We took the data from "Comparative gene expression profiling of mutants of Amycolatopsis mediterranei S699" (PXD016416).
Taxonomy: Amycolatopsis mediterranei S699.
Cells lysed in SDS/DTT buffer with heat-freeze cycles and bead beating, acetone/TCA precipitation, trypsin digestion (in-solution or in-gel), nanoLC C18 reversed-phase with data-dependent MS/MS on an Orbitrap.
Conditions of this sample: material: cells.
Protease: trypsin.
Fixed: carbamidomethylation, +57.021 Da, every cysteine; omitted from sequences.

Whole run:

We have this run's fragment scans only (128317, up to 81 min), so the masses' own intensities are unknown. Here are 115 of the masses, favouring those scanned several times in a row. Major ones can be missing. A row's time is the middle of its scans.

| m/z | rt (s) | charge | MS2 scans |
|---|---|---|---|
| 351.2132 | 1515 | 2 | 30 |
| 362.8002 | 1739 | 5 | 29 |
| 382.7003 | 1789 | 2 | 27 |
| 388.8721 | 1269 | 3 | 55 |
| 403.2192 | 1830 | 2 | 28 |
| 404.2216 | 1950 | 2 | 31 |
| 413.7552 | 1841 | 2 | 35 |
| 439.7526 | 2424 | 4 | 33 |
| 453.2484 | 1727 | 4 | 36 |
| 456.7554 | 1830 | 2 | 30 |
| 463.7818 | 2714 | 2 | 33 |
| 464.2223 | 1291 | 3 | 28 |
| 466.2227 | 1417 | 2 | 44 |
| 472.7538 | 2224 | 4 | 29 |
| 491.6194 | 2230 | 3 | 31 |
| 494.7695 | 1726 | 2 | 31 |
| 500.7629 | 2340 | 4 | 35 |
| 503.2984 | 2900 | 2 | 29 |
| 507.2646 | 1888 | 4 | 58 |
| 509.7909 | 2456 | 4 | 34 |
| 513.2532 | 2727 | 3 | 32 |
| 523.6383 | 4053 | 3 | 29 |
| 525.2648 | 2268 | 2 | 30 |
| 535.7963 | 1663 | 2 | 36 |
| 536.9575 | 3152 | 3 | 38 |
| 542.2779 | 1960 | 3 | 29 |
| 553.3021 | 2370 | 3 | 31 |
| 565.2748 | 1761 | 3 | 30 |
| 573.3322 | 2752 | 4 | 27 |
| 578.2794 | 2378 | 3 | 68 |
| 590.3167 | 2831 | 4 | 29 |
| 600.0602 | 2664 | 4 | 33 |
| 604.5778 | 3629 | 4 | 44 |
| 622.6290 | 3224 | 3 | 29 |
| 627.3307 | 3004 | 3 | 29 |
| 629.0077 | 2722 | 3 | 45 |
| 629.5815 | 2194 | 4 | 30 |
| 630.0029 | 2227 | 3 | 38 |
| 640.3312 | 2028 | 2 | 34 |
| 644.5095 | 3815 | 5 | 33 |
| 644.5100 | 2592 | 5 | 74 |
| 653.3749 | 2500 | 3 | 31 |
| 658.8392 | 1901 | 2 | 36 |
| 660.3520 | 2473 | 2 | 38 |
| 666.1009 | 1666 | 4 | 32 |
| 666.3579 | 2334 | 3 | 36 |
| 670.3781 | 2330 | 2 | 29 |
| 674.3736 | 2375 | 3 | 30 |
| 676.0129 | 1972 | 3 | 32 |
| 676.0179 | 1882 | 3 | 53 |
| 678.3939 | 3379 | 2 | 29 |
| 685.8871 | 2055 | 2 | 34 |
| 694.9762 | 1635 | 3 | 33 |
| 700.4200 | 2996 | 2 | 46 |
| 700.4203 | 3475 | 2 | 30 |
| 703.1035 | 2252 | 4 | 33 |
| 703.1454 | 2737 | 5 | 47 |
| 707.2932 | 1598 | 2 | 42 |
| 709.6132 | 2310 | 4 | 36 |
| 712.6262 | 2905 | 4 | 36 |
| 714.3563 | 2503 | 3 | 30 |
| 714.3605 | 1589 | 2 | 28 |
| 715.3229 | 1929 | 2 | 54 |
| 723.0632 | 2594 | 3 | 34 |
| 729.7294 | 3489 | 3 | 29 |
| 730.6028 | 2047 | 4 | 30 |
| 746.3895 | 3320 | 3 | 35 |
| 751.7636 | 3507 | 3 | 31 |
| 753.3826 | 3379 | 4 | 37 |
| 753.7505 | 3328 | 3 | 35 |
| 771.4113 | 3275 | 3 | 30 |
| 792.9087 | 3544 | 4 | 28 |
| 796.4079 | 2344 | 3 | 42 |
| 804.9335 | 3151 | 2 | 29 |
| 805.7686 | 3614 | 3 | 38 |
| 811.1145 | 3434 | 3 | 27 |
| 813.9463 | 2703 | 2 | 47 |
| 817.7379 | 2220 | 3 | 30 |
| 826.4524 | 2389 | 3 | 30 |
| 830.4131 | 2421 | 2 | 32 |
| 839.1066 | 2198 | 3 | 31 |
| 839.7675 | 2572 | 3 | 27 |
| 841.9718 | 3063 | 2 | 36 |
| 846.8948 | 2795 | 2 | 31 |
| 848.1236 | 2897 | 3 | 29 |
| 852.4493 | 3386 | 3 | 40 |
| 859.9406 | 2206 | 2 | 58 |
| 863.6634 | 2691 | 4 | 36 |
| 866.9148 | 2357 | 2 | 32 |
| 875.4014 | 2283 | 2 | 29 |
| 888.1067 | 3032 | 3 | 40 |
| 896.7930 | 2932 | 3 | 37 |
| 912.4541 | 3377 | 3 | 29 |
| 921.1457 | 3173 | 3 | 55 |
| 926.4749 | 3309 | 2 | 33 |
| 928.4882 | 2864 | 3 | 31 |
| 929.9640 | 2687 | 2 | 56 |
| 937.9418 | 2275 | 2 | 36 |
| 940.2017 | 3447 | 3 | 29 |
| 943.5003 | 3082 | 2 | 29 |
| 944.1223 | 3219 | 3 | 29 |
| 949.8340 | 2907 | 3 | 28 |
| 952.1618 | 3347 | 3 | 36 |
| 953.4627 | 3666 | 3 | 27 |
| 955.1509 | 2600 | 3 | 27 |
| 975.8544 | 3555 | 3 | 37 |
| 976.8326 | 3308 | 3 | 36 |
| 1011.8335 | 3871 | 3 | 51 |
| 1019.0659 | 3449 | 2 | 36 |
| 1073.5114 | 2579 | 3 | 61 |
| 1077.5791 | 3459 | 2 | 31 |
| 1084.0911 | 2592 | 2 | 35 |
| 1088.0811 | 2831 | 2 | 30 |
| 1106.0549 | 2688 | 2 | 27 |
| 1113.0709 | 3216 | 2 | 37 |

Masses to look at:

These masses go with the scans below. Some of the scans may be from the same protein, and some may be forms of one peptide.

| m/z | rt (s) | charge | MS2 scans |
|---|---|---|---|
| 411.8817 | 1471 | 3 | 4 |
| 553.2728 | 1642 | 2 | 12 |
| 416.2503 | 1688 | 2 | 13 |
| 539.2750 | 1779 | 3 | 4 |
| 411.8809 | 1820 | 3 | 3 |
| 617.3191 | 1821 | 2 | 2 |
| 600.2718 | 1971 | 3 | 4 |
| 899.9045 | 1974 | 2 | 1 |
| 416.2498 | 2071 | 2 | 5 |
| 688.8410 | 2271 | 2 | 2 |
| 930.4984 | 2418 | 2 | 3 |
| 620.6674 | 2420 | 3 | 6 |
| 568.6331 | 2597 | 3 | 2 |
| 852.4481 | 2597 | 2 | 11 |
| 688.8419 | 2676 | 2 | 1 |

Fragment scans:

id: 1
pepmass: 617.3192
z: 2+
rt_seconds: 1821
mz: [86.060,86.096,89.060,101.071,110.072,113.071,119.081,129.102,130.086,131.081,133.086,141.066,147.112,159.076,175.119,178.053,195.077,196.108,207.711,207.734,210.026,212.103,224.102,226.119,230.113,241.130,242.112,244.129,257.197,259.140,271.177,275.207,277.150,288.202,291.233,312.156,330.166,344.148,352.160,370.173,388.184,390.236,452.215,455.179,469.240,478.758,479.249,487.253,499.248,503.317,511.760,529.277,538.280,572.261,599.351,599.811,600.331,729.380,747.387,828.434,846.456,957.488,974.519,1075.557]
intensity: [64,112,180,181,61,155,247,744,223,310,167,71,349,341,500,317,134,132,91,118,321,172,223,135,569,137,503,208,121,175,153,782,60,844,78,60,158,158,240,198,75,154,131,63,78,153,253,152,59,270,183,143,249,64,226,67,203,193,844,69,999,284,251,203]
Peak labels:
  86.10 Imm-L/I
  101.07 Imm-Q
  129.10 y1-H2O
  130.09 y1-NH3
  131.08 a2
  141.07 b2-H2O
  147.11 y1
  159.08 b2
  212.10 int(TQ-H2O)
  230.11 int(TQ)
  242.11 b3-H2O
  244.13 int(DK)
  257.20 y2-H2O
  275.21 y2
  370.17 b4-H2O
  388.18 b4
  390.24 y3
  469.24 b5-H2O
  478.76 y8-H2O++
  479.25 y8-NH3++
  487.25 b5
  503.32 y4
  529.28 y9-H2O++
  538.28 y9++
  600.33 y5-H2O
  729.38 y6-H2O
  747.39 y6
  828.43 y7-H2O
  846.46 y7
  957.49 y8-NH3
  974.52 y8
  1075.56 y9
Rank 1: GTTQVEDLDKK (confident, 99%)

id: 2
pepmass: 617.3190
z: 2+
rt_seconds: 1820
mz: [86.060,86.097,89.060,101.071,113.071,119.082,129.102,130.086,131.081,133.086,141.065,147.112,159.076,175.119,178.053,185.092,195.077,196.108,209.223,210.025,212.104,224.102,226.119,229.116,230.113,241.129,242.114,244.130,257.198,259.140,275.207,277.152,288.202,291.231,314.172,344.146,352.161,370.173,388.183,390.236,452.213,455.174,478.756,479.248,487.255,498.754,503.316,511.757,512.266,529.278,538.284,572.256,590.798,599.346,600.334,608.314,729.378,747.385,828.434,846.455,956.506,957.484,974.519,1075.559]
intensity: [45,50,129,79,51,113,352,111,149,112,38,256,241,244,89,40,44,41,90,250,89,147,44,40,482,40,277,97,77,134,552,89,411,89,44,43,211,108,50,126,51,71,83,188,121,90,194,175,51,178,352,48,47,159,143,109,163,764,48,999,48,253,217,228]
Same precursor as scan 1 and at about the same time. Shared peaks include that scan's y2, y3, y4, y6, y7, y8, y9 and y9++.
Peak labels:
  86.10 Imm-L/I
  101.07 Imm-Q
  129.10 y1-H2O
  130.09 y1-NH3
  131.08 a2
  141.07 b2-H2O
  147.11 y1
  159.08 b2
  212.10 int(TQ-H2O)
  229.12 int(VE)
  230.11 int(TQ)
  242.11 b3-H2O
  244.13 int(DK)
  257.20 y2-H2O
  275.21 y2
  344.15 int(VED)
  370.17 b4-H2O
  388.18 b4
  390.24 y3
  478.76 y8-H2O++
  479.25 y8-NH3++
  487.26 b5
  503.32 y4
  529.28 y9-H2O++
  538.28 y9++
  600.33 y5-H2O
  608.31 p-H2O++
  729.38 y6-H2O
  747.39 y6
  828.43 y7-H2O
  846.46 y7
  956.51 y8-H2O
  957.48 y8-NH3
  974.52 y8
  1075.56 y9
Rank 1: GTTQVEDLDKK (confident, 99%)

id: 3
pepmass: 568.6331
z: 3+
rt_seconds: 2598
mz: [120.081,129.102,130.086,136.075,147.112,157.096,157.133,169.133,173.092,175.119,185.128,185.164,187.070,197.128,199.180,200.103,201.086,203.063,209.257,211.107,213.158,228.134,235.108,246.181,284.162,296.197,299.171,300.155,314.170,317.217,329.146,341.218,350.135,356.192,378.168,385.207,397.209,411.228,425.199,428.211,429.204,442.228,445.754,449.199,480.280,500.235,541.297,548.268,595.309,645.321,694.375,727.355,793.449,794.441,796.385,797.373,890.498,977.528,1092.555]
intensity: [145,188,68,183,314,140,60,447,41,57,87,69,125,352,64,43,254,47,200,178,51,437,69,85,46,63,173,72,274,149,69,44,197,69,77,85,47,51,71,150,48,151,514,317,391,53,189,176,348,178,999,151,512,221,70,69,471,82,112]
Peak labels:
  129.10 y1-H2O
  130.09 y1-NH3
  136.08 Imm-Y
  147.11 y1
  157.13 int(LA-CO)
  169.13 int(PV-CO)
  173.09 int(AE-CO)
  185.13 int(LA)
  187.07 int(AD)
  197.13 int(PV)
  200.10 int(QA)
  201.09 int(AE)
  211.11 b2-NH3
  228.13 b2
  235.11 int(YA)
  246.18 y2
  284.16 int(SPV)
  296.20 int(PVV)
  299.17 b3
  300.16 int(LAD)
  314.17 int(AEL)
  317.22 y3
  329.15 int(QAE)
  350.14 int(DYA)
  378.17 int(VDY)
  385.21 int(AELA)
  428.21 b4
  442.23 int(QAEL)
  445.75 y8++
  449.20 int(VDYA)
  480.28 y4
  541.30 b5
  595.31 y5
  645.32 int(PVVDYA)
  694.38 y6
  727.36 b7
  793.45 y7
  796.39 b8-H2O
  797.37 b8-NH3
  890.50 y8
  977.53 y9
  1092.56 y10
Rank 1: VQAELADSPVVDYAVK (confident, 99%)

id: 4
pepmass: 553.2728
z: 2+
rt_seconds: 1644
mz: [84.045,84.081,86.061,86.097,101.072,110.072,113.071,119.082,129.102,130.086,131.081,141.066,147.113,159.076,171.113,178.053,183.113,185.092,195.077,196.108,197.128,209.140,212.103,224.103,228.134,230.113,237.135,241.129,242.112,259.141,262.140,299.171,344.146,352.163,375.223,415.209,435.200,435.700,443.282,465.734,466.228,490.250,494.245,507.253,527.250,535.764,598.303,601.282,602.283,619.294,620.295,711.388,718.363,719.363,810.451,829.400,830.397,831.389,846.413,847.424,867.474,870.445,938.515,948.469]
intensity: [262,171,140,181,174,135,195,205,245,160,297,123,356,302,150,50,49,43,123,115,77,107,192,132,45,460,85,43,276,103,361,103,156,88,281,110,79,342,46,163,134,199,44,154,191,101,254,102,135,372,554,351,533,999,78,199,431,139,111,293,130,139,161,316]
Against scan 2, this peptide measures about 128.09 Da lighter. Recurring here: that scan's b2 and y1. Moved by the same mass: scan 2's y3 to 262.14 (y2 here), y4 to 375.22 (y3 here), y6 to 619.29 (y5 here), y7 to 718.36 (y6 here), y8 to 846.41 (y7 here).
Peak labels:
  84.05 Imm-E-H2O
  84.08 Imm-K-NH3
  86.10 Imm-L/I
  101.07 Imm-Q
  129.10 y1-H2O
  130.09 y1-NH3
  131.08 a2
  141.07 b2-H2O
  147.11 y1
  159.08 b2
  242.11 b3-H2O
  262.14 y2
  344.15 int(VED)
  375.22 y3
  490.25 y4
  601.28 y5-H2O
  619.29 y5
  718.36 y6
  829.40 y7-NH3
  846.41 y7
Rank 1: GTTQVEDLDK (confident, 99%)

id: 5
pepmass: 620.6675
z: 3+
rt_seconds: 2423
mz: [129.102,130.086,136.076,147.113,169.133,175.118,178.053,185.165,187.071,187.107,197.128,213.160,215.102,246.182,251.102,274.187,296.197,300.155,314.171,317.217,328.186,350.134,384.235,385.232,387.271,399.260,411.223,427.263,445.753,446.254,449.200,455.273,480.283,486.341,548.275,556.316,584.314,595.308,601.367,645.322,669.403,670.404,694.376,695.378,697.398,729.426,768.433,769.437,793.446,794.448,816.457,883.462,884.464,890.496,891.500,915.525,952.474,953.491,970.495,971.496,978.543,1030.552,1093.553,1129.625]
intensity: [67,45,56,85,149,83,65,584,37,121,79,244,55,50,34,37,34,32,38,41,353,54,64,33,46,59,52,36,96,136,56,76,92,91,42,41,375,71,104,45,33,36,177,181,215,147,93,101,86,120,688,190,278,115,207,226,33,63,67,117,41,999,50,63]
Relative to scan 3, this peptide measures about 156.10 Da heavier. Recurring here: scan 3's y2, y3, y4, y5, y6, y7, y8 and y8++. Moved by the same mass: scan 3's b2 to 384.24 (b3 here), b3 to 455.27 (b4 here), b4 to 584.31 (b5 here), b5 to 697.40 (b6 here), b7 to 883.46 (b8 here).
Peak labels:
  129.10 y1-H2O
  130.09 y1-NH3
  136.08 Imm-Y
  147.11 y1
  246.18 y2
  296.20 int(PVV)
  300.16 int(LAD)
  314.17 int(AEL)
  317.22 y3
  350.13 int(DYA)
  384.24 b3
  411.22 int(PVVD)
  445.75 y8++
  449.20 int(VDYA)
  455.27 b4
  480.28 y4
  556.32 a5
  584.31 b5
  595.31 y5
  645.32 int(PVVDYA)
  669.40 a6
  694.38 y6
  697.40 b6
  768.43 b7
  793.45 y7
  883.46 b8
  890.50 y8
  970.50 b9
Rank 1: RVQAELADSPVVDYAVK (confident, 99%)

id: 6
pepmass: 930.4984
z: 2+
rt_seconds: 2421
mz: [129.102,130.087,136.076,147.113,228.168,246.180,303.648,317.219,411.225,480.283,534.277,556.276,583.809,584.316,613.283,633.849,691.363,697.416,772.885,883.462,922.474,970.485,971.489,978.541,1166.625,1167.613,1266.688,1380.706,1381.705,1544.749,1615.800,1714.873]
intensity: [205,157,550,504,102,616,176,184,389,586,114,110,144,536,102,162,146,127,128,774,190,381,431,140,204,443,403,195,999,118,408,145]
The same neutral mass as scan 5, in a different charge state and at about the same time. Shared peaks include scan 5's b5, b8, b9, y1, y2, y3 and y4.
Peak labels:
  129.10 y1-H2O
  130.09 y1-NH3
  136.08 Imm-Y
  147.11 y1
  228.17 y2-H2O
  246.18 y2
  317.22 y3
  411.23 int(PVVD)
  480.28 y4
  534.28 b10++
  583.81 b11++
  584.32 b5
  883.46 b8
  970.49 b9
  971.49 b9 iso1
  1166.63 b11
  1380.71 b13
Rank 1: RVQAELADSPVVDYAVK (confident, 99%)

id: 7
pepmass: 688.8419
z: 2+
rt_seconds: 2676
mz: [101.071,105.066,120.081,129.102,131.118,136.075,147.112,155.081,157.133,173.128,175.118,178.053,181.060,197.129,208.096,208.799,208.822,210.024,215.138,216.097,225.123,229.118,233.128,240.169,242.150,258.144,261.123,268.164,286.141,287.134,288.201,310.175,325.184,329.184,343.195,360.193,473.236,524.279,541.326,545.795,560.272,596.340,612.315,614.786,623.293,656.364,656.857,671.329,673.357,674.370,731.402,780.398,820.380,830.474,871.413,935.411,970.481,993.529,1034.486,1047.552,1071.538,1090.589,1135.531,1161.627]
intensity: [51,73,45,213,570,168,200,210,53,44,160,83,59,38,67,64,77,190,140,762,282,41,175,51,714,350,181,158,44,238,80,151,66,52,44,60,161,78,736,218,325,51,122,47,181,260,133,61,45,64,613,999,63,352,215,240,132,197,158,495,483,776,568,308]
Peak labels:
  101.07 Imm-Q
  129.10 y1-H2O
  136.08 Imm-Y
  147.11 y1
  225.12 b2-NH3
  242.15 b2
  310.18 y2
  325.18 b3-H2O
  343.20 b3
  473.24 y3
  560.27 y4
  623.29 y10-H2O++
  673.36 y5
  820.38 y6
  871.41 y7-CH4SO
  935.41 y7
  970.48 y8-CH4SO
  1034.49 y8
  1071.54 y9-CH4SO
  1135.53 y9
Rank 1: LQTVDM[Oxidation]ISYYK (confident, 99%)
Another precursor seems to contribute: SQAPYVGTGVELR (2+, m/z 688.86): y1 175.12, b2 216.10, b3 287.13, y2 288.20, y7 731.40, y8 830.47, y9 993.53, y10 1090.59, y11 1161.63

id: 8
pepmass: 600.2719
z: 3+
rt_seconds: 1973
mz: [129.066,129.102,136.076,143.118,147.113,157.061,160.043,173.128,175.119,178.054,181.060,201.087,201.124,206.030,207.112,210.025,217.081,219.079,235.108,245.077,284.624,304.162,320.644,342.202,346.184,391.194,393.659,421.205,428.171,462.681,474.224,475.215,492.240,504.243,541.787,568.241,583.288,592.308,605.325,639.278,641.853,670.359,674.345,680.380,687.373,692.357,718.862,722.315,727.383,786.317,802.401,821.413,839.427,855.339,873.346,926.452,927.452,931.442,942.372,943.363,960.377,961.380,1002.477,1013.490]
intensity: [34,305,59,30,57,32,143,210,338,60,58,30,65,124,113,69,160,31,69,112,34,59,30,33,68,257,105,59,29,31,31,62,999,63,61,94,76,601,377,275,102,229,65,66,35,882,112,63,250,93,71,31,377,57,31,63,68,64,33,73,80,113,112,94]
Peak labels:
  136.08 Imm-Y
  173.13 int(SI-CO)
  175.12 y1
  201.12 int(SI)
  207.11 int(SF-CO)
  217.08 int(SE)
  219.08 int(M[Oxidation]A)
  235.11 int(SF)
  284.62 b4++
  304.16 y2
  391.19 y3
  393.66 b6++
  421.21 b3
  428.17 b7-H2O++
  474.22 y4-H2O
  475.22 y4-NH3
  492.24 y4
  504.24 b4-CH4SO
  568.24 b4
  605.33 y5
  639.28 b5
  674.35 y6-H2O
  692.36 y6
  722.32 b6-CH4SO
  786.32 b6
  821.41 y7-H2O
  839.43 y7
  855.34 b7-H2O
  873.35 b7
  926.45 y8
  927.45 y8 iso1
  942.37 b8-H2O
  943.36 b8-NH3
  960.38 b8
  1013.49 y9
Rank 1: KYEM[Oxidation]AM[Oxidation]SSFSITSER (confident, 99%)

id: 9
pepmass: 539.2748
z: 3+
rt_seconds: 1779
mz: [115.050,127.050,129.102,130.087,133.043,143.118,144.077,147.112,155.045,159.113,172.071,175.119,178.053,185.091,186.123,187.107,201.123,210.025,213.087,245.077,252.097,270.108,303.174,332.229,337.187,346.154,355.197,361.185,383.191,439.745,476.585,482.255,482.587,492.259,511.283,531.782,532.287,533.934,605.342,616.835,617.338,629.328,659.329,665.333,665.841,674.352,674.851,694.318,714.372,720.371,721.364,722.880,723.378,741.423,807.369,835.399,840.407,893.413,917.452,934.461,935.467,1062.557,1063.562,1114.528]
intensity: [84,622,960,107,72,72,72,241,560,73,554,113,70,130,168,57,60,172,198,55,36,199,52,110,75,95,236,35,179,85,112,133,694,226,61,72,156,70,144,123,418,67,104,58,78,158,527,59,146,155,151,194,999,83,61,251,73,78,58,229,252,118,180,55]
Peak labels:
  129.10 y1-H2O
  130.09 y1-NH3
  133.04 Imm-C(cam)
  144.08 a2
  147.11 y1
  155.05 b2-NH3
  172.07 b2
  252.10 b3-NH3
  270.11 int(PDG)
  303.17 y5++
  332.23 y3
  346.15 int(CGK)
  383.19 int(PDGI)
  482.26 y13+++
  492.26 y4
  511.28 int(PDGIK)
  531.78 y9++
  605.34 y5
  616.84 y11++
  665.33 b7-NH3
  665.84 y12-NH3++
  674.35 y12++
  714.37 y13-NH3++
  720.37 y6
  722.88 y13++
  835.40 y7
  934.46 y8
  935.47 y8 iso1
  1062.56 y9
Rank 1: GNPDGIKVDDLCGKK (confident, 99%)

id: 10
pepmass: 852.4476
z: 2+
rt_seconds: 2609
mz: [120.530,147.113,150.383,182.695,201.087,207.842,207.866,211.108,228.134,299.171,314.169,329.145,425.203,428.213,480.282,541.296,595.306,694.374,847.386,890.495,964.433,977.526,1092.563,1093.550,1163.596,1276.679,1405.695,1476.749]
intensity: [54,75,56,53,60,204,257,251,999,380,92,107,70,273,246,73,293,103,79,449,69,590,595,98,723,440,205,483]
The same neutral mass as scan 3, at another charge and at about the same time. Shared peaks include scan 3's b5, y1, y4, y5, y6, y8, y9 and y10.
Peak labels:
  147.11 y1
  201.09 int(AE)
  211.11 b2-NH3
  228.13 b2
  299.17 b3
  314.17 int(AEL)
  329.15 int(QAE)
  428.21 b4
  480.28 y4
  541.30 b5
  595.31 y5
  694.37 y6
  890.50 y8
  977.53 y9
  1092.56 y10
  1163.60 y11
  1276.68 y12
  1476.75 y14
Rank 1: VQAELADSPVVDYAVK (confident, 99%)

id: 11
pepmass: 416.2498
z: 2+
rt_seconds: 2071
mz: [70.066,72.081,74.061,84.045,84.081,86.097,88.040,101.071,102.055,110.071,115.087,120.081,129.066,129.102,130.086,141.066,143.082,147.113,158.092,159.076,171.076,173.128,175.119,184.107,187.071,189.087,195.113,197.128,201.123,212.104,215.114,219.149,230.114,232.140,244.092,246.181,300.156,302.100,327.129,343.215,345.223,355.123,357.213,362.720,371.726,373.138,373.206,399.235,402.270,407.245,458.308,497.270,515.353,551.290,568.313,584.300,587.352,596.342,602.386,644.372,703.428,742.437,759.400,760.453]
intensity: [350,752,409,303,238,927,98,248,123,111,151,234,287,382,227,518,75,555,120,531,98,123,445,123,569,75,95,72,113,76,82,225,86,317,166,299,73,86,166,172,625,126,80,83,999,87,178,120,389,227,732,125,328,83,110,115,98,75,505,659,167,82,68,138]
Peak labels:
  72.08 Imm-V
  74.06 Imm-T
  84.08 Imm-K-NH3
  86.10 Imm-L/I
  101.07 a2
  129.07 b2
  129.10 y1-H2O
  130.09 y1-NH3
  141.07 int(GT-H2O)
  147.11 y1
  159.08 int(GT)
  171.08 int(TS-H2O)
  173.13 int(SL-CO)
  189.09 int(TS)
  201.12 int(SL)
  212.10 b3-H2O
  230.11 b3
  246.18 y2
  343.22 y7-H2O++
  357.21 int(SLGV)
  371.73 y8-H2O++
  402.27 y4
  407.25 p-H2O++
  515.35 y5
  568.31 b7-H2O
  602.39 y6
  703.43 y7
  742.44 y8-H2O
  760.45 y8
Rank 1: AGTSLGVVK (confident, 99%)

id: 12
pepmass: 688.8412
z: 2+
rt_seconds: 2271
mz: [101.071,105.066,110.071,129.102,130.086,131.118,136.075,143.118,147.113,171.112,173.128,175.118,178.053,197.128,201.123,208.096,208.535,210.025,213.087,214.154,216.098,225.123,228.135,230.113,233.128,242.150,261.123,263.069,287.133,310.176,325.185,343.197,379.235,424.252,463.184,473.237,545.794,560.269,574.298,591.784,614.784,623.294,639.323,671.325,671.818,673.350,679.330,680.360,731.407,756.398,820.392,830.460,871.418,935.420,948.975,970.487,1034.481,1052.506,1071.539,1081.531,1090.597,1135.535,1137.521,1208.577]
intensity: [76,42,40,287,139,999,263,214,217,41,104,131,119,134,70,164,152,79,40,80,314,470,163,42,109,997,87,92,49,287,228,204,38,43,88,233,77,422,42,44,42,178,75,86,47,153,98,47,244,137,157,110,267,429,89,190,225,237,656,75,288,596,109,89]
The same precursor as scan 7, but 7 min earlier. The peaks in common include that scan's y2, y3, y4, y5, y6, y7, y8 and y9.
Peak labels:
  101.07 Imm-Q
  129.10 y1-H2O
  130.09 y1-NH3
  136.08 Imm-Y
  147.11 y1
  173.13 int(TV-CO)
  201.12 int(TV)
  214.15 a2
  225.12 b2-NH3
  230.11 int(QT)
  242.15 b2
  263.07 int(DM[Oxidation])
  310.18 y2
  325.19 b3-H2O
  343.20 b3
  424.25 b4-H2O
  463.18 int(TVDM[Oxidation])
  473.24 y3
  560.27 y4
  623.29 y10-H2O++
  673.35 y5
  820.39 y6
  871.42 y7-CH4SO
  935.42 y7
  970.49 y8-CH4SO
  1034.48 y8
  1071.54 y9-CH4SO
  1135.54 y9
Rank 1: LQTVDM[Oxidation]ISYYK (confident, 99%)

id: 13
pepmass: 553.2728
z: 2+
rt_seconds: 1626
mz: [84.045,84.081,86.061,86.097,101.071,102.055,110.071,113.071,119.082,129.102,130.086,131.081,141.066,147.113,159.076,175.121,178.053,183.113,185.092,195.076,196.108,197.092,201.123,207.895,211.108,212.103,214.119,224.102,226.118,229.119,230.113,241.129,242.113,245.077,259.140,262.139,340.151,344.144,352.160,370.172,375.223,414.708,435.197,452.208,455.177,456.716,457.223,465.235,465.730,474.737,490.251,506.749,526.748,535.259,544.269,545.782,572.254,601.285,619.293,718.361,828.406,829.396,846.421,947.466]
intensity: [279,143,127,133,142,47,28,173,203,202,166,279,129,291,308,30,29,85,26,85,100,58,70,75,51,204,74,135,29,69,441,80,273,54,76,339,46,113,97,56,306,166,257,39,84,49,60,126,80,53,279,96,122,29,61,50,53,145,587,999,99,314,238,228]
Same precursor as scan 4 and at about the same time. The peaks in common include that scan's b2, y1, y2, y3, y4, y5, y6 and y7.
Peak labels:
  84.05 Imm-E-H2O
  84.08 Imm-K-NH3
  86.10 Imm-L/I
  101.07 Imm-Q
  102.06 Imm-E
  129.10 y1-H2O
  130.09 y1-NH3
  131.08 a2
  141.07 b2-H2O
  147.11 y1
  159.08 b2
  201.12 int(VE-CO)
  211.11 int(VE-H2O)
  212.10 int(TQ-H2O)
  229.12 int(VE)
  230.11 int(TQ)
  242.11 b3-H2O
  245.08 int(ED)
  262.14 y2
  344.14 int(VED)
  370.17 b4-H2O
  375.22 y3
  414.71 y7-H2O++
  465.24 y8-H2O++
  490.25 y4
  544.27 p-H2O++
  601.29 y5-H2O
  619.29 y5
  718.36 y6
  828.41 y7-H2O
  829.40 y7-NH3
  846.42 y7
  947.47 y8
Rank 1: GTTQVEDLDK (confident, 99%)

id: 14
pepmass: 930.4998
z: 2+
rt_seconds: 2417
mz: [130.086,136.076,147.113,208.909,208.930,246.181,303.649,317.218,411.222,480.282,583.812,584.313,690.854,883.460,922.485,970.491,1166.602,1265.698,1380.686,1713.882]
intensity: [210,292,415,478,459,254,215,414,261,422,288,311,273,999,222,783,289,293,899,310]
Same precursor as scan 6 and at about the same time. Recurring here: that scan's b8, b9, b11, b11++, y1, y2, y3 and y4.
Peak labels:
  130.09 y1-NH3
  136.08 Imm-Y
  147.11 y1
  246.18 y2
  317.22 y3
  411.22 int(PVVD)
  480.28 y4
  583.81 b11++
  584.31 b5
  690.85 b13++
  883.46 b8
  970.49 b9
  1166.60 b11
  1265.70 b12
  1713.88 b16
Rank 1: RVQAELADSPVVDYAVK (confident, 99%)

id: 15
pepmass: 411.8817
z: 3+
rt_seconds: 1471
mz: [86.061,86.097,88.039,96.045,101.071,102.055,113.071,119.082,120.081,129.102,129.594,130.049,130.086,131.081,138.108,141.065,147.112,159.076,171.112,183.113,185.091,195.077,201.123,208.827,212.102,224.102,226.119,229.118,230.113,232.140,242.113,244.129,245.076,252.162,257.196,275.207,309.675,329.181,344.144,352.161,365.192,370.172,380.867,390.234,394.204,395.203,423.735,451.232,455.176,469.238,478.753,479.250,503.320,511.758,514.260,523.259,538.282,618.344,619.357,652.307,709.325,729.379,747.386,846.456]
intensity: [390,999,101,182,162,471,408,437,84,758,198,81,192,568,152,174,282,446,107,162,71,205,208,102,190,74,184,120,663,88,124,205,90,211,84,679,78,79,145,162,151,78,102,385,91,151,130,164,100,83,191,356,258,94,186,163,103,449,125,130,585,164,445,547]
The same neutral mass as scan 2, in a different charge state, but 6 min earlier. The peaks in common include that scan's b2, y1, y2, y3, y4, y6, y7 and y9++.
Peak labels:
  86.10 Imm-L/I
  88.04 Imm-D
  101.07 Imm-Q
  102.06 Imm-E
  129.10 y1-H2O
  129.59 y2-NH3++
  130.09 y1-NH3
  131.08 a2
  138.11 y2++
  141.07 b2-H2O
  147.11 y1
  159.08 b2
  201.12 int(VE-CO)
  212.10 int(TQ-H2O)
  229.12 int(VE)
  230.11 int(TQ)
  242.11 b3-H2O
  244.13 int(DK)
  245.08 int(ED)
  252.16 y4++
  257.20 y2-H2O
  275.21 y2
  309.68 y5++
  329.18 int(TQV)
  344.14 int(VED)
  365.19 y6-H2O++
  370.17 b4-H2O
  390.23 y3
  423.74 y7++
  469.24 b5-H2O
  478.75 y8-H2O++
  479.25 y8-NH3++
  503.32 y4
  538.28 y9++
  618.34 y5
  729.38 y6-H2O
  747.39 y6
  846.46 y7
Rank 1: GTTQVEDLDKK (confident, 99%)
Another precursor seems to contribute: LGEQYGR (2+, m/z 411.71): b2 171.11, y2 232.14, y3 395.20, y4 523.26, y5 652.31, y6 709.33

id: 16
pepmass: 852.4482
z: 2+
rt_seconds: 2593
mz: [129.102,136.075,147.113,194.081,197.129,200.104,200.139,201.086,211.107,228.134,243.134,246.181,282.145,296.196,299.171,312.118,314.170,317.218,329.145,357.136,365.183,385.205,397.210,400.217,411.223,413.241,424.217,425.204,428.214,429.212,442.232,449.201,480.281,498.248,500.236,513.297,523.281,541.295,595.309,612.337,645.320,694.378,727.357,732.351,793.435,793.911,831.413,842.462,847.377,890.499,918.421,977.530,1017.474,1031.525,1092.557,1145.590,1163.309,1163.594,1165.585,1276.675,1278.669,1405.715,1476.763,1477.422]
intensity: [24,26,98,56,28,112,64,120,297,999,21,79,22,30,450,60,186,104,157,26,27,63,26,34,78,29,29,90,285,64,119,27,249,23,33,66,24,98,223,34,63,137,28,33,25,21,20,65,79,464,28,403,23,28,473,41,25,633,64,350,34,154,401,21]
The same precursor as scan 10 and at about the same time. Shared peaks include that scan's y5, y6, y8, y9, y10, y11, y12 and y14.
Peak labels:
  129.10 y1-H2O
  136.08 Imm-Y
  147.11 y1
  197.13 int(PV)
  200.10 int(QA)
  200.14 a2
  201.09 int(AE)
  211.11 b2-NH3
  228.13 b2
  243.13 int(EL)
  246.18 y2
  282.15 b3-NH3
  296.20 int(PVV)
  299.17 b3
  314.17 int(AEL)
  317.22 y3
  329.15 int(QAE)
  385.21 int(AELA)
  400.22 a4
  411.22 int(PVVD)
  428.21 b4
  442.23 int(QAEL)
  449.20 int(VDYA)
  480.28 y4
  541.30 b5
  595.31 y5
  612.34 b6
  645.32 int(PVVDYA)
  694.38 y6
  727.36 b7
  793.91 y15-H2O++
  890.50 y8
  977.53 y9
  1092.56 y10
  1145.59 y11-H2O
  1163.59 y11
  1276.68 y12
  1405.72 y13
  1476.76 y14
Rank 1: VQAELADSPVVDYAVK (confident, 99%)

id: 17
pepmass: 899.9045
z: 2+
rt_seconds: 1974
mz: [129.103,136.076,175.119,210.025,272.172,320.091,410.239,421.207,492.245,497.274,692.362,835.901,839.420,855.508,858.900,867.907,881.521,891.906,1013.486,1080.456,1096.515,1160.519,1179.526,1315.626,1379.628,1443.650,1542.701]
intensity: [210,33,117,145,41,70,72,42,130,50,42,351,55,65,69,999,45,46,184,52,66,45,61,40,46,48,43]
Same neutral mass as scan 8, at another charge and at about the same time. The peaks in common include scan 8's b3, y1, y4, y6, y7 and y9.
Peak labels:
  136.08 Imm-Y
  175.12 y1
  421.21 b3
  492.25 y4
  692.36 y6
  839.42 y7
  867.91 p-CH4SO++
  1013.49 y9
  1160.52 y10
Rank 1: KYEM[Oxidation]AM[Oxidation]SSFSITSER (confident, 99%)

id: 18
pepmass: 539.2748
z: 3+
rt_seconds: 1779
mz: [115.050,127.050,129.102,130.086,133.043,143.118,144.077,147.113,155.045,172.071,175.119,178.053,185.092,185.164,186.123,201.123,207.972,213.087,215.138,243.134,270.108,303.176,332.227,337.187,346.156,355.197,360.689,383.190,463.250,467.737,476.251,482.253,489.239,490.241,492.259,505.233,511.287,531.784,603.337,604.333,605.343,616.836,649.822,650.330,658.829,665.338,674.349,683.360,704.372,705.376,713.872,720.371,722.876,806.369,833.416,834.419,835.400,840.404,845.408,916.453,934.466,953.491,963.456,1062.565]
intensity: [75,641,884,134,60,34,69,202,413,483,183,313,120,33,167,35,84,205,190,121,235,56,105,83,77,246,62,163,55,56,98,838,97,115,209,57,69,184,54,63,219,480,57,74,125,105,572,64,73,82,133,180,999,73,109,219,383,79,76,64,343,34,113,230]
The same precursor as scan 9 and at about the same time. The peaks in common include that scan's y7, y8, y9, y9++, y11++, y12++, y13++ and y13+++.
Peak labels:
  129.10 y1-H2O
  130.09 y1-NH3
  133.04 Imm-C(cam)
  144.08 a2
  147.11 y1
  155.05 b2-NH3
  172.07 b2
  185.09 int(PD-CO)
  186.12 int(GK)
  213.09 int(PD)
  270.11 int(PDG)
  303.18 y5++
  332.23 y3
  346.16 int(CGK)
  360.69 y6++
  383.19 int(PDGI)
  467.74 y8++
  482.25 y13+++
  492.26 y4
  511.29 int(PDGIK)
  531.78 y9++
  605.34 y5
  616.84 y11++
  674.35 y12++
  713.87 y13-H2O++
  720.37 y6
  722.88 y13++
  835.40 y7
  916.45 y8-H2O
  934.47 y8
  1062.57 y9
Rank 1: GNPDGIKVDDLCGKK (confident, 99%)

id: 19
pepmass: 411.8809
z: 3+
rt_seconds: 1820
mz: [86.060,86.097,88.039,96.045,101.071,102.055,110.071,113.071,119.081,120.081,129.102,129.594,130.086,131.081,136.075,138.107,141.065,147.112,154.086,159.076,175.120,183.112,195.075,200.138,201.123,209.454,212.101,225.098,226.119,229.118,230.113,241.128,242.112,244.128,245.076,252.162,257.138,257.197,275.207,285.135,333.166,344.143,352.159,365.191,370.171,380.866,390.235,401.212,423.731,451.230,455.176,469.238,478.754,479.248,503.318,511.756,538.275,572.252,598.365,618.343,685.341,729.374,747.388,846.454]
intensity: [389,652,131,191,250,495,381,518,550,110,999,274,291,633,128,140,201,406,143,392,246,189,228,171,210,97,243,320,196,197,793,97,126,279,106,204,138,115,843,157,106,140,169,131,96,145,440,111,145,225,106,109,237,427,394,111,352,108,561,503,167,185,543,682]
Same precursor as scan 15, but 6 min later. Recurring here: scan 15's y2++, y3, y4, y4++, y5, y6, y7 and y7++.
Peak labels:
  86.10 Imm-L/I
  88.04 Imm-D
  101.07 Imm-Q
  102.06 Imm-E
  129.10 y1-H2O
  129.59 y2-NH3++
  130.09 y1-NH3
  131.08 a2
  138.11 y2++
  141.07 b2-H2O
  147.11 y1
  159.08 b2
  201.12 int(VE-CO)
  212.10 int(TQ-H2O)
  229.12 int(VE)
  230.11 int(TQ)
  242.11 b3-H2O
  244.13 int(DK)
  245.08 int(ED)
  252.16 y4++
  257.20 y2-H2O
  275.21 y2
  344.14 int(VED)
  365.19 y6-H2O++
  370.17 b4-H2O
  390.24 y3
  423.73 y7++
  469.24 b5-H2O
  478.75 y8-H2O++
  479.25 y8-NH3++
  503.32 y4
  618.34 y5
  729.37 y6-H2O
  747.39 y6
  846.45 y7
Rank 1: GTTQVEDLDKK (confident, 99%)

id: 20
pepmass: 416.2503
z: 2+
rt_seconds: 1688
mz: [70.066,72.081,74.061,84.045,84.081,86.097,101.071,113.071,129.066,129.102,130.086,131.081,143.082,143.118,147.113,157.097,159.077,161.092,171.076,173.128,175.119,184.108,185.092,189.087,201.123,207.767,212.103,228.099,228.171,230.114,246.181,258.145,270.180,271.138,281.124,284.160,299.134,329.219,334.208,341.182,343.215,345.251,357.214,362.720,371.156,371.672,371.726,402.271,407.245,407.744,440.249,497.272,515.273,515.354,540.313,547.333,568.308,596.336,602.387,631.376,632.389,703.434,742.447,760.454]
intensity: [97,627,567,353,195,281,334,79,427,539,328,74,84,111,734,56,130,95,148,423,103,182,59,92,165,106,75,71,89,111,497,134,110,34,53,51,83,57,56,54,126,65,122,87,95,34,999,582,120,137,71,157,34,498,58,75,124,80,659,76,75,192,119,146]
Same precursor as scan 11, but 6 min earlier. The peaks in common include scan 11's b3, y1, y2, y4, y5, y6, y7 and y8.
Peak labels:
  72.08 Imm-V
  74.06 Imm-T
  84.08 Imm-K-NH3
  86.10 Imm-L/I
  101.07 a2
  129.07 b2
  129.10 y1-H2O
  130.09 y1-NH3
  131.08 int(GT-CO)
  147.11 y1
  157.10 int(GV)
  159.08 int(GT)
  161.09 int(TS-CO)
  171.08 int(TS-H2O)
  173.13 int(SL-CO)
  189.09 int(TS)
  201.12 int(SL)
  212.10 b3-H2O
  228.17 y2-H2O
  230.11 b3
  246.18 y2
  258.15 int(SLG)
  270.18 int(LGV)
  299.13 b4-H2O
  343.22 y7-H2O++
  345.25 y3
  357.21 int(SLGV)
  371.73 y8-H2O++
  402.27 y4
  407.25 p-H2O++
  515.35 y5
  568.31 b7-H2O
  602.39 y6
  703.43 y7
  742.45 y8-H2O
  760.45 y8
Rank 1: AGTSLGVVK (confident, 99%)

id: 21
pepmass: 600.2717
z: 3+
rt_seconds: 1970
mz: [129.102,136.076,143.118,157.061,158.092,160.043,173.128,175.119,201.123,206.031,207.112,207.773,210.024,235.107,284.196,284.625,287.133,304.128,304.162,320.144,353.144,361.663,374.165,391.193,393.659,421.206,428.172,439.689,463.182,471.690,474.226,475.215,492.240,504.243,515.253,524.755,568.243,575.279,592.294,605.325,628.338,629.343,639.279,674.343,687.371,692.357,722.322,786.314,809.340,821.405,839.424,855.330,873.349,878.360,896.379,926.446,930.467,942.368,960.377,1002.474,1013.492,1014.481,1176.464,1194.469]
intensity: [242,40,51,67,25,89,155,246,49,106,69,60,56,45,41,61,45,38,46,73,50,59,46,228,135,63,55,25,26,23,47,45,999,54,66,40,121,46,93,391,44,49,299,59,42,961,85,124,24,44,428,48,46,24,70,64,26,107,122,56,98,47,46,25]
Same precursor as scan 8 and at about the same time. The peaks in common include scan 8's y2, y3, y4, y5, y6, y7, y8 and y9.
Peak labels:
  136.08 Imm-Y
  158.09 y1-NH3
  173.13 int(SI-CO)
  175.12 y1
  201.12 int(SI)
  207.11 int(SF-CO)
  235.11 int(SF)
  284.63 b4++
  287.13 y2-NH3
  304.16 y2
  320.14 b5++
  374.17 y3-NH3
  391.19 y3
  393.66 b6++
  421.21 b3
  428.17 b7-H2O++
  471.69 b8-H2O++
  474.23 y4-H2O
  475.22 y4-NH3
  492.24 y4
  504.24 b4-CH4SO
  568.24 b4
  575.28 b5-CH4SO
  605.33 y5
  639.28 b5
  674.34 y6-H2O
  692.36 y6
  722.32 b6-CH4SO
  786.31 b6
  821.41 y7-H2O
  839.42 y7
  855.33 b7-H2O
  873.35 b7
  896.38 b8-CH4SO
  926.45 y8
  942.37 b8-H2O
  960.38 b8
  1013.49 y9
  1176.46 b10-H2O
  1194.47 b10
Rank 1: KYEM[Oxidation]AM[Oxidation]SSFSITSER (confident, 99%)

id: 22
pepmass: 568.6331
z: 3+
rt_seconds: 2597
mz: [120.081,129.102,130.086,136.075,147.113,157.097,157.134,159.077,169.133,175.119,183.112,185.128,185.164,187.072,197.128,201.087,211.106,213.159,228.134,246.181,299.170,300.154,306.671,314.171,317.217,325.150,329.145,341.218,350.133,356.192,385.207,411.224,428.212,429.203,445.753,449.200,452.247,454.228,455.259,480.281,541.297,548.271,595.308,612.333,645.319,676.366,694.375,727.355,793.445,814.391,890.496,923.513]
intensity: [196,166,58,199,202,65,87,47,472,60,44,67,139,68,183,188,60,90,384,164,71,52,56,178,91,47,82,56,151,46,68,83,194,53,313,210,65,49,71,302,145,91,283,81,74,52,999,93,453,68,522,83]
The same precursor as scan 3 and at about the same time. Recurring here: that scan's y2, y3, y4, y5, y6, y7, y8 and y8++.
Peak labels:
  129.10 y1-H2O
  130.09 y1-NH3
  136.08 Imm-Y
  147.11 y1
  157.13 int(LA-CO)
  159.08 int(AD-CO)
  169.13 int(PV-CO)
  185.13 int(LA)
  187.07 int(AD)
  197.13 int(PV)
  201.09 int(AE)
  211.11 b2-NH3
  228.13 b2
  246.18 y2
  299.17 b3
  300.15 int(LAD)
  314.17 int(AEL)
  317.22 y3
  329.15 int(QAE)
  350.13 int(DYA)
  385.21 int(AELA)
  411.22 int(PVVD)
  428.21 b4
  445.75 y8++
  449.20 int(VDYA)
  480.28 y4
  541.30 b5
  595.31 y5
  612.33 b6
  645.32 int(PVVDYA)
  676.37 y6-H2O
  694.38 y6
  727.36 b7
  793.45 y7
  814.39 b8
  890.50 y8
Rank 1: VQAELADSPVVDYAVK (confident, 99%)

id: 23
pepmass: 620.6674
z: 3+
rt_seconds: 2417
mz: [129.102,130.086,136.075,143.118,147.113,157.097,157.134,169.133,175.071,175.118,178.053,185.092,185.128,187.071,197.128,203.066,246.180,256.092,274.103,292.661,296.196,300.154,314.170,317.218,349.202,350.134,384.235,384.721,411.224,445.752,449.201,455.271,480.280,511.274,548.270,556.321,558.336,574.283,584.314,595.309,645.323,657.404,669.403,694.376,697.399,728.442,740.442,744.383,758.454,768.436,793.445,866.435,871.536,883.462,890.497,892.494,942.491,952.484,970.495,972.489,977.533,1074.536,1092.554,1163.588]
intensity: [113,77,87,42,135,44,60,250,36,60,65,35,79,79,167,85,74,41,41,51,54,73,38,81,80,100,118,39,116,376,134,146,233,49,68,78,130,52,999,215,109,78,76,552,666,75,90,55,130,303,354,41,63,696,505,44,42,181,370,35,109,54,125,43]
Same precursor as scan 5 and at about the same time. Shared peaks include that scan's y2, y3, y4, y5, y6, y7, y8 and y8++.
Peak labels:
  129.10 y1-H2O
  130.09 y1-NH3
  136.08 Imm-Y
  147.11 y1
  157.10 int(SP-CO)
  157.13 int(LA-CO)
  169.13 int(PV-CO)
  175.07 int(DS-CO)
  185.09 int(SP)
  185.13 int(LA)
  187.07 int(AD)
  197.13 int(PV)
  203.07 int(DS)
  246.18 y2
  256.09 int(ADS-H2O)
  274.10 int(ADS)
  292.66 b5++
  296.20 int(PVV)
  300.15 int(LAD)
  314.17 int(AEL)
  317.22 y3
  349.20 b6++
  350.13 int(DYA)
  384.24 b3
  384.72 b7++
  411.22 int(PVVD)
  445.75 y8++
  449.20 int(VDYA)
  455.27 b4
  480.28 y4
  556.32 a5
  574.28 int(PVVDY)
  584.31 b5
  595.31 y5
  645.32 int(PVVDYA)
  669.40 a6
  694.38 y6
  697.40 b6
  740.44 a7
  768.44 b7
  793.45 y7
  866.44 b8-NH3
  883.46 b8
  890.50 y8
  952.48 b9-H2O
  970.50 b9
  977.53 y9
  1074.54 y10-H2O
  1092.55 y10
  1163.59 y11
Rank 1: RVQAELADSPVVDYAVK (confident, 99%)

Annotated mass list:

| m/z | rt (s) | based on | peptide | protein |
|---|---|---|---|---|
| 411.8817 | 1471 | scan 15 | GTTQVEDLDKK | ABC transporter substrate-binding protein (A0A9R0P7T3) |
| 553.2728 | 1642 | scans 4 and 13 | GTTQVEDLDK | ABC transporter substrate-binding protein (A0A9R0P7T3) |
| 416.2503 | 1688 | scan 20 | AGTSLGVVK | ABC transporter substrate-binding protein (A0A9R0P7T3) |
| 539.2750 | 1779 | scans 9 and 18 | GNPDGIKVDDLCGKK | ABC transporter substrate-binding protein (A0A9R0P7T3) |
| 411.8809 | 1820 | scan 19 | GTTQVEDLDKK | ABC transporter substrate-binding protein (A0A9R0P7T3) |
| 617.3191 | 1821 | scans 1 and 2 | GTTQVEDLDKK | ABC transporter substrate-binding protein (A0A9R0P7T3) |
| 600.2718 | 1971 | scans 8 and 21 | KYEM[Oxidation]AM[Oxidation]SSFSITSER | ABC transporter substrate-binding protein (A0A9R0P7T3) |
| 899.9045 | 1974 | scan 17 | KYEM[Oxidation]AM[Oxidation]SSFSITSER | ABC transporter substrate-binding protein (A0A9R0P7T3) |
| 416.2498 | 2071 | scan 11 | AGTSLGVVK | ABC transporter substrate-binding protein (A0A9R0P7T3) |
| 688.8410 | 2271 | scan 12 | LQTVDM[Oxidation]ISYYK | ABC transporter substrate-binding protein (A0A9R0P7T3) |
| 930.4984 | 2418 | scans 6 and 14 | RVQAELADSPVVDYAVK | ABC transporter substrate-binding protein (A0A9R0P7T3) |
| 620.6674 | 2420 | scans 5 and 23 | RVQAELADSPVVDYAVK | ABC transporter substrate-binding protein (A0A9R0P7T3) |
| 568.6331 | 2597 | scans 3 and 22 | VQAELADSPVVDYAVK | ABC transporter substrate-binding protein (A0A9R0P7T3) |
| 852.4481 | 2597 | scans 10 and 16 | VQAELADSPVVDYAVK | ABC transporter substrate-binding protein (A0A9R0P7T3) |
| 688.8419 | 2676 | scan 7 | LQTVDM[Oxidation]ISYYK | ABC transporter substrate-binding protein (A0A9R0P7T3) |

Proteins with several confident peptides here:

- Scans 1, 2, 3, 4, 5, 6, 7, 8, 9, 10, 11, 12, 13, 14, 15, 16, 17, 18, 19, 20, 21, 22 and 23: 8 peptides of ABC transporter substrate-binding protein (RAM_47230, A0A9R0P7T3). These scans cover residues 117-166, 172-182 and 213-229 of its 299 residues.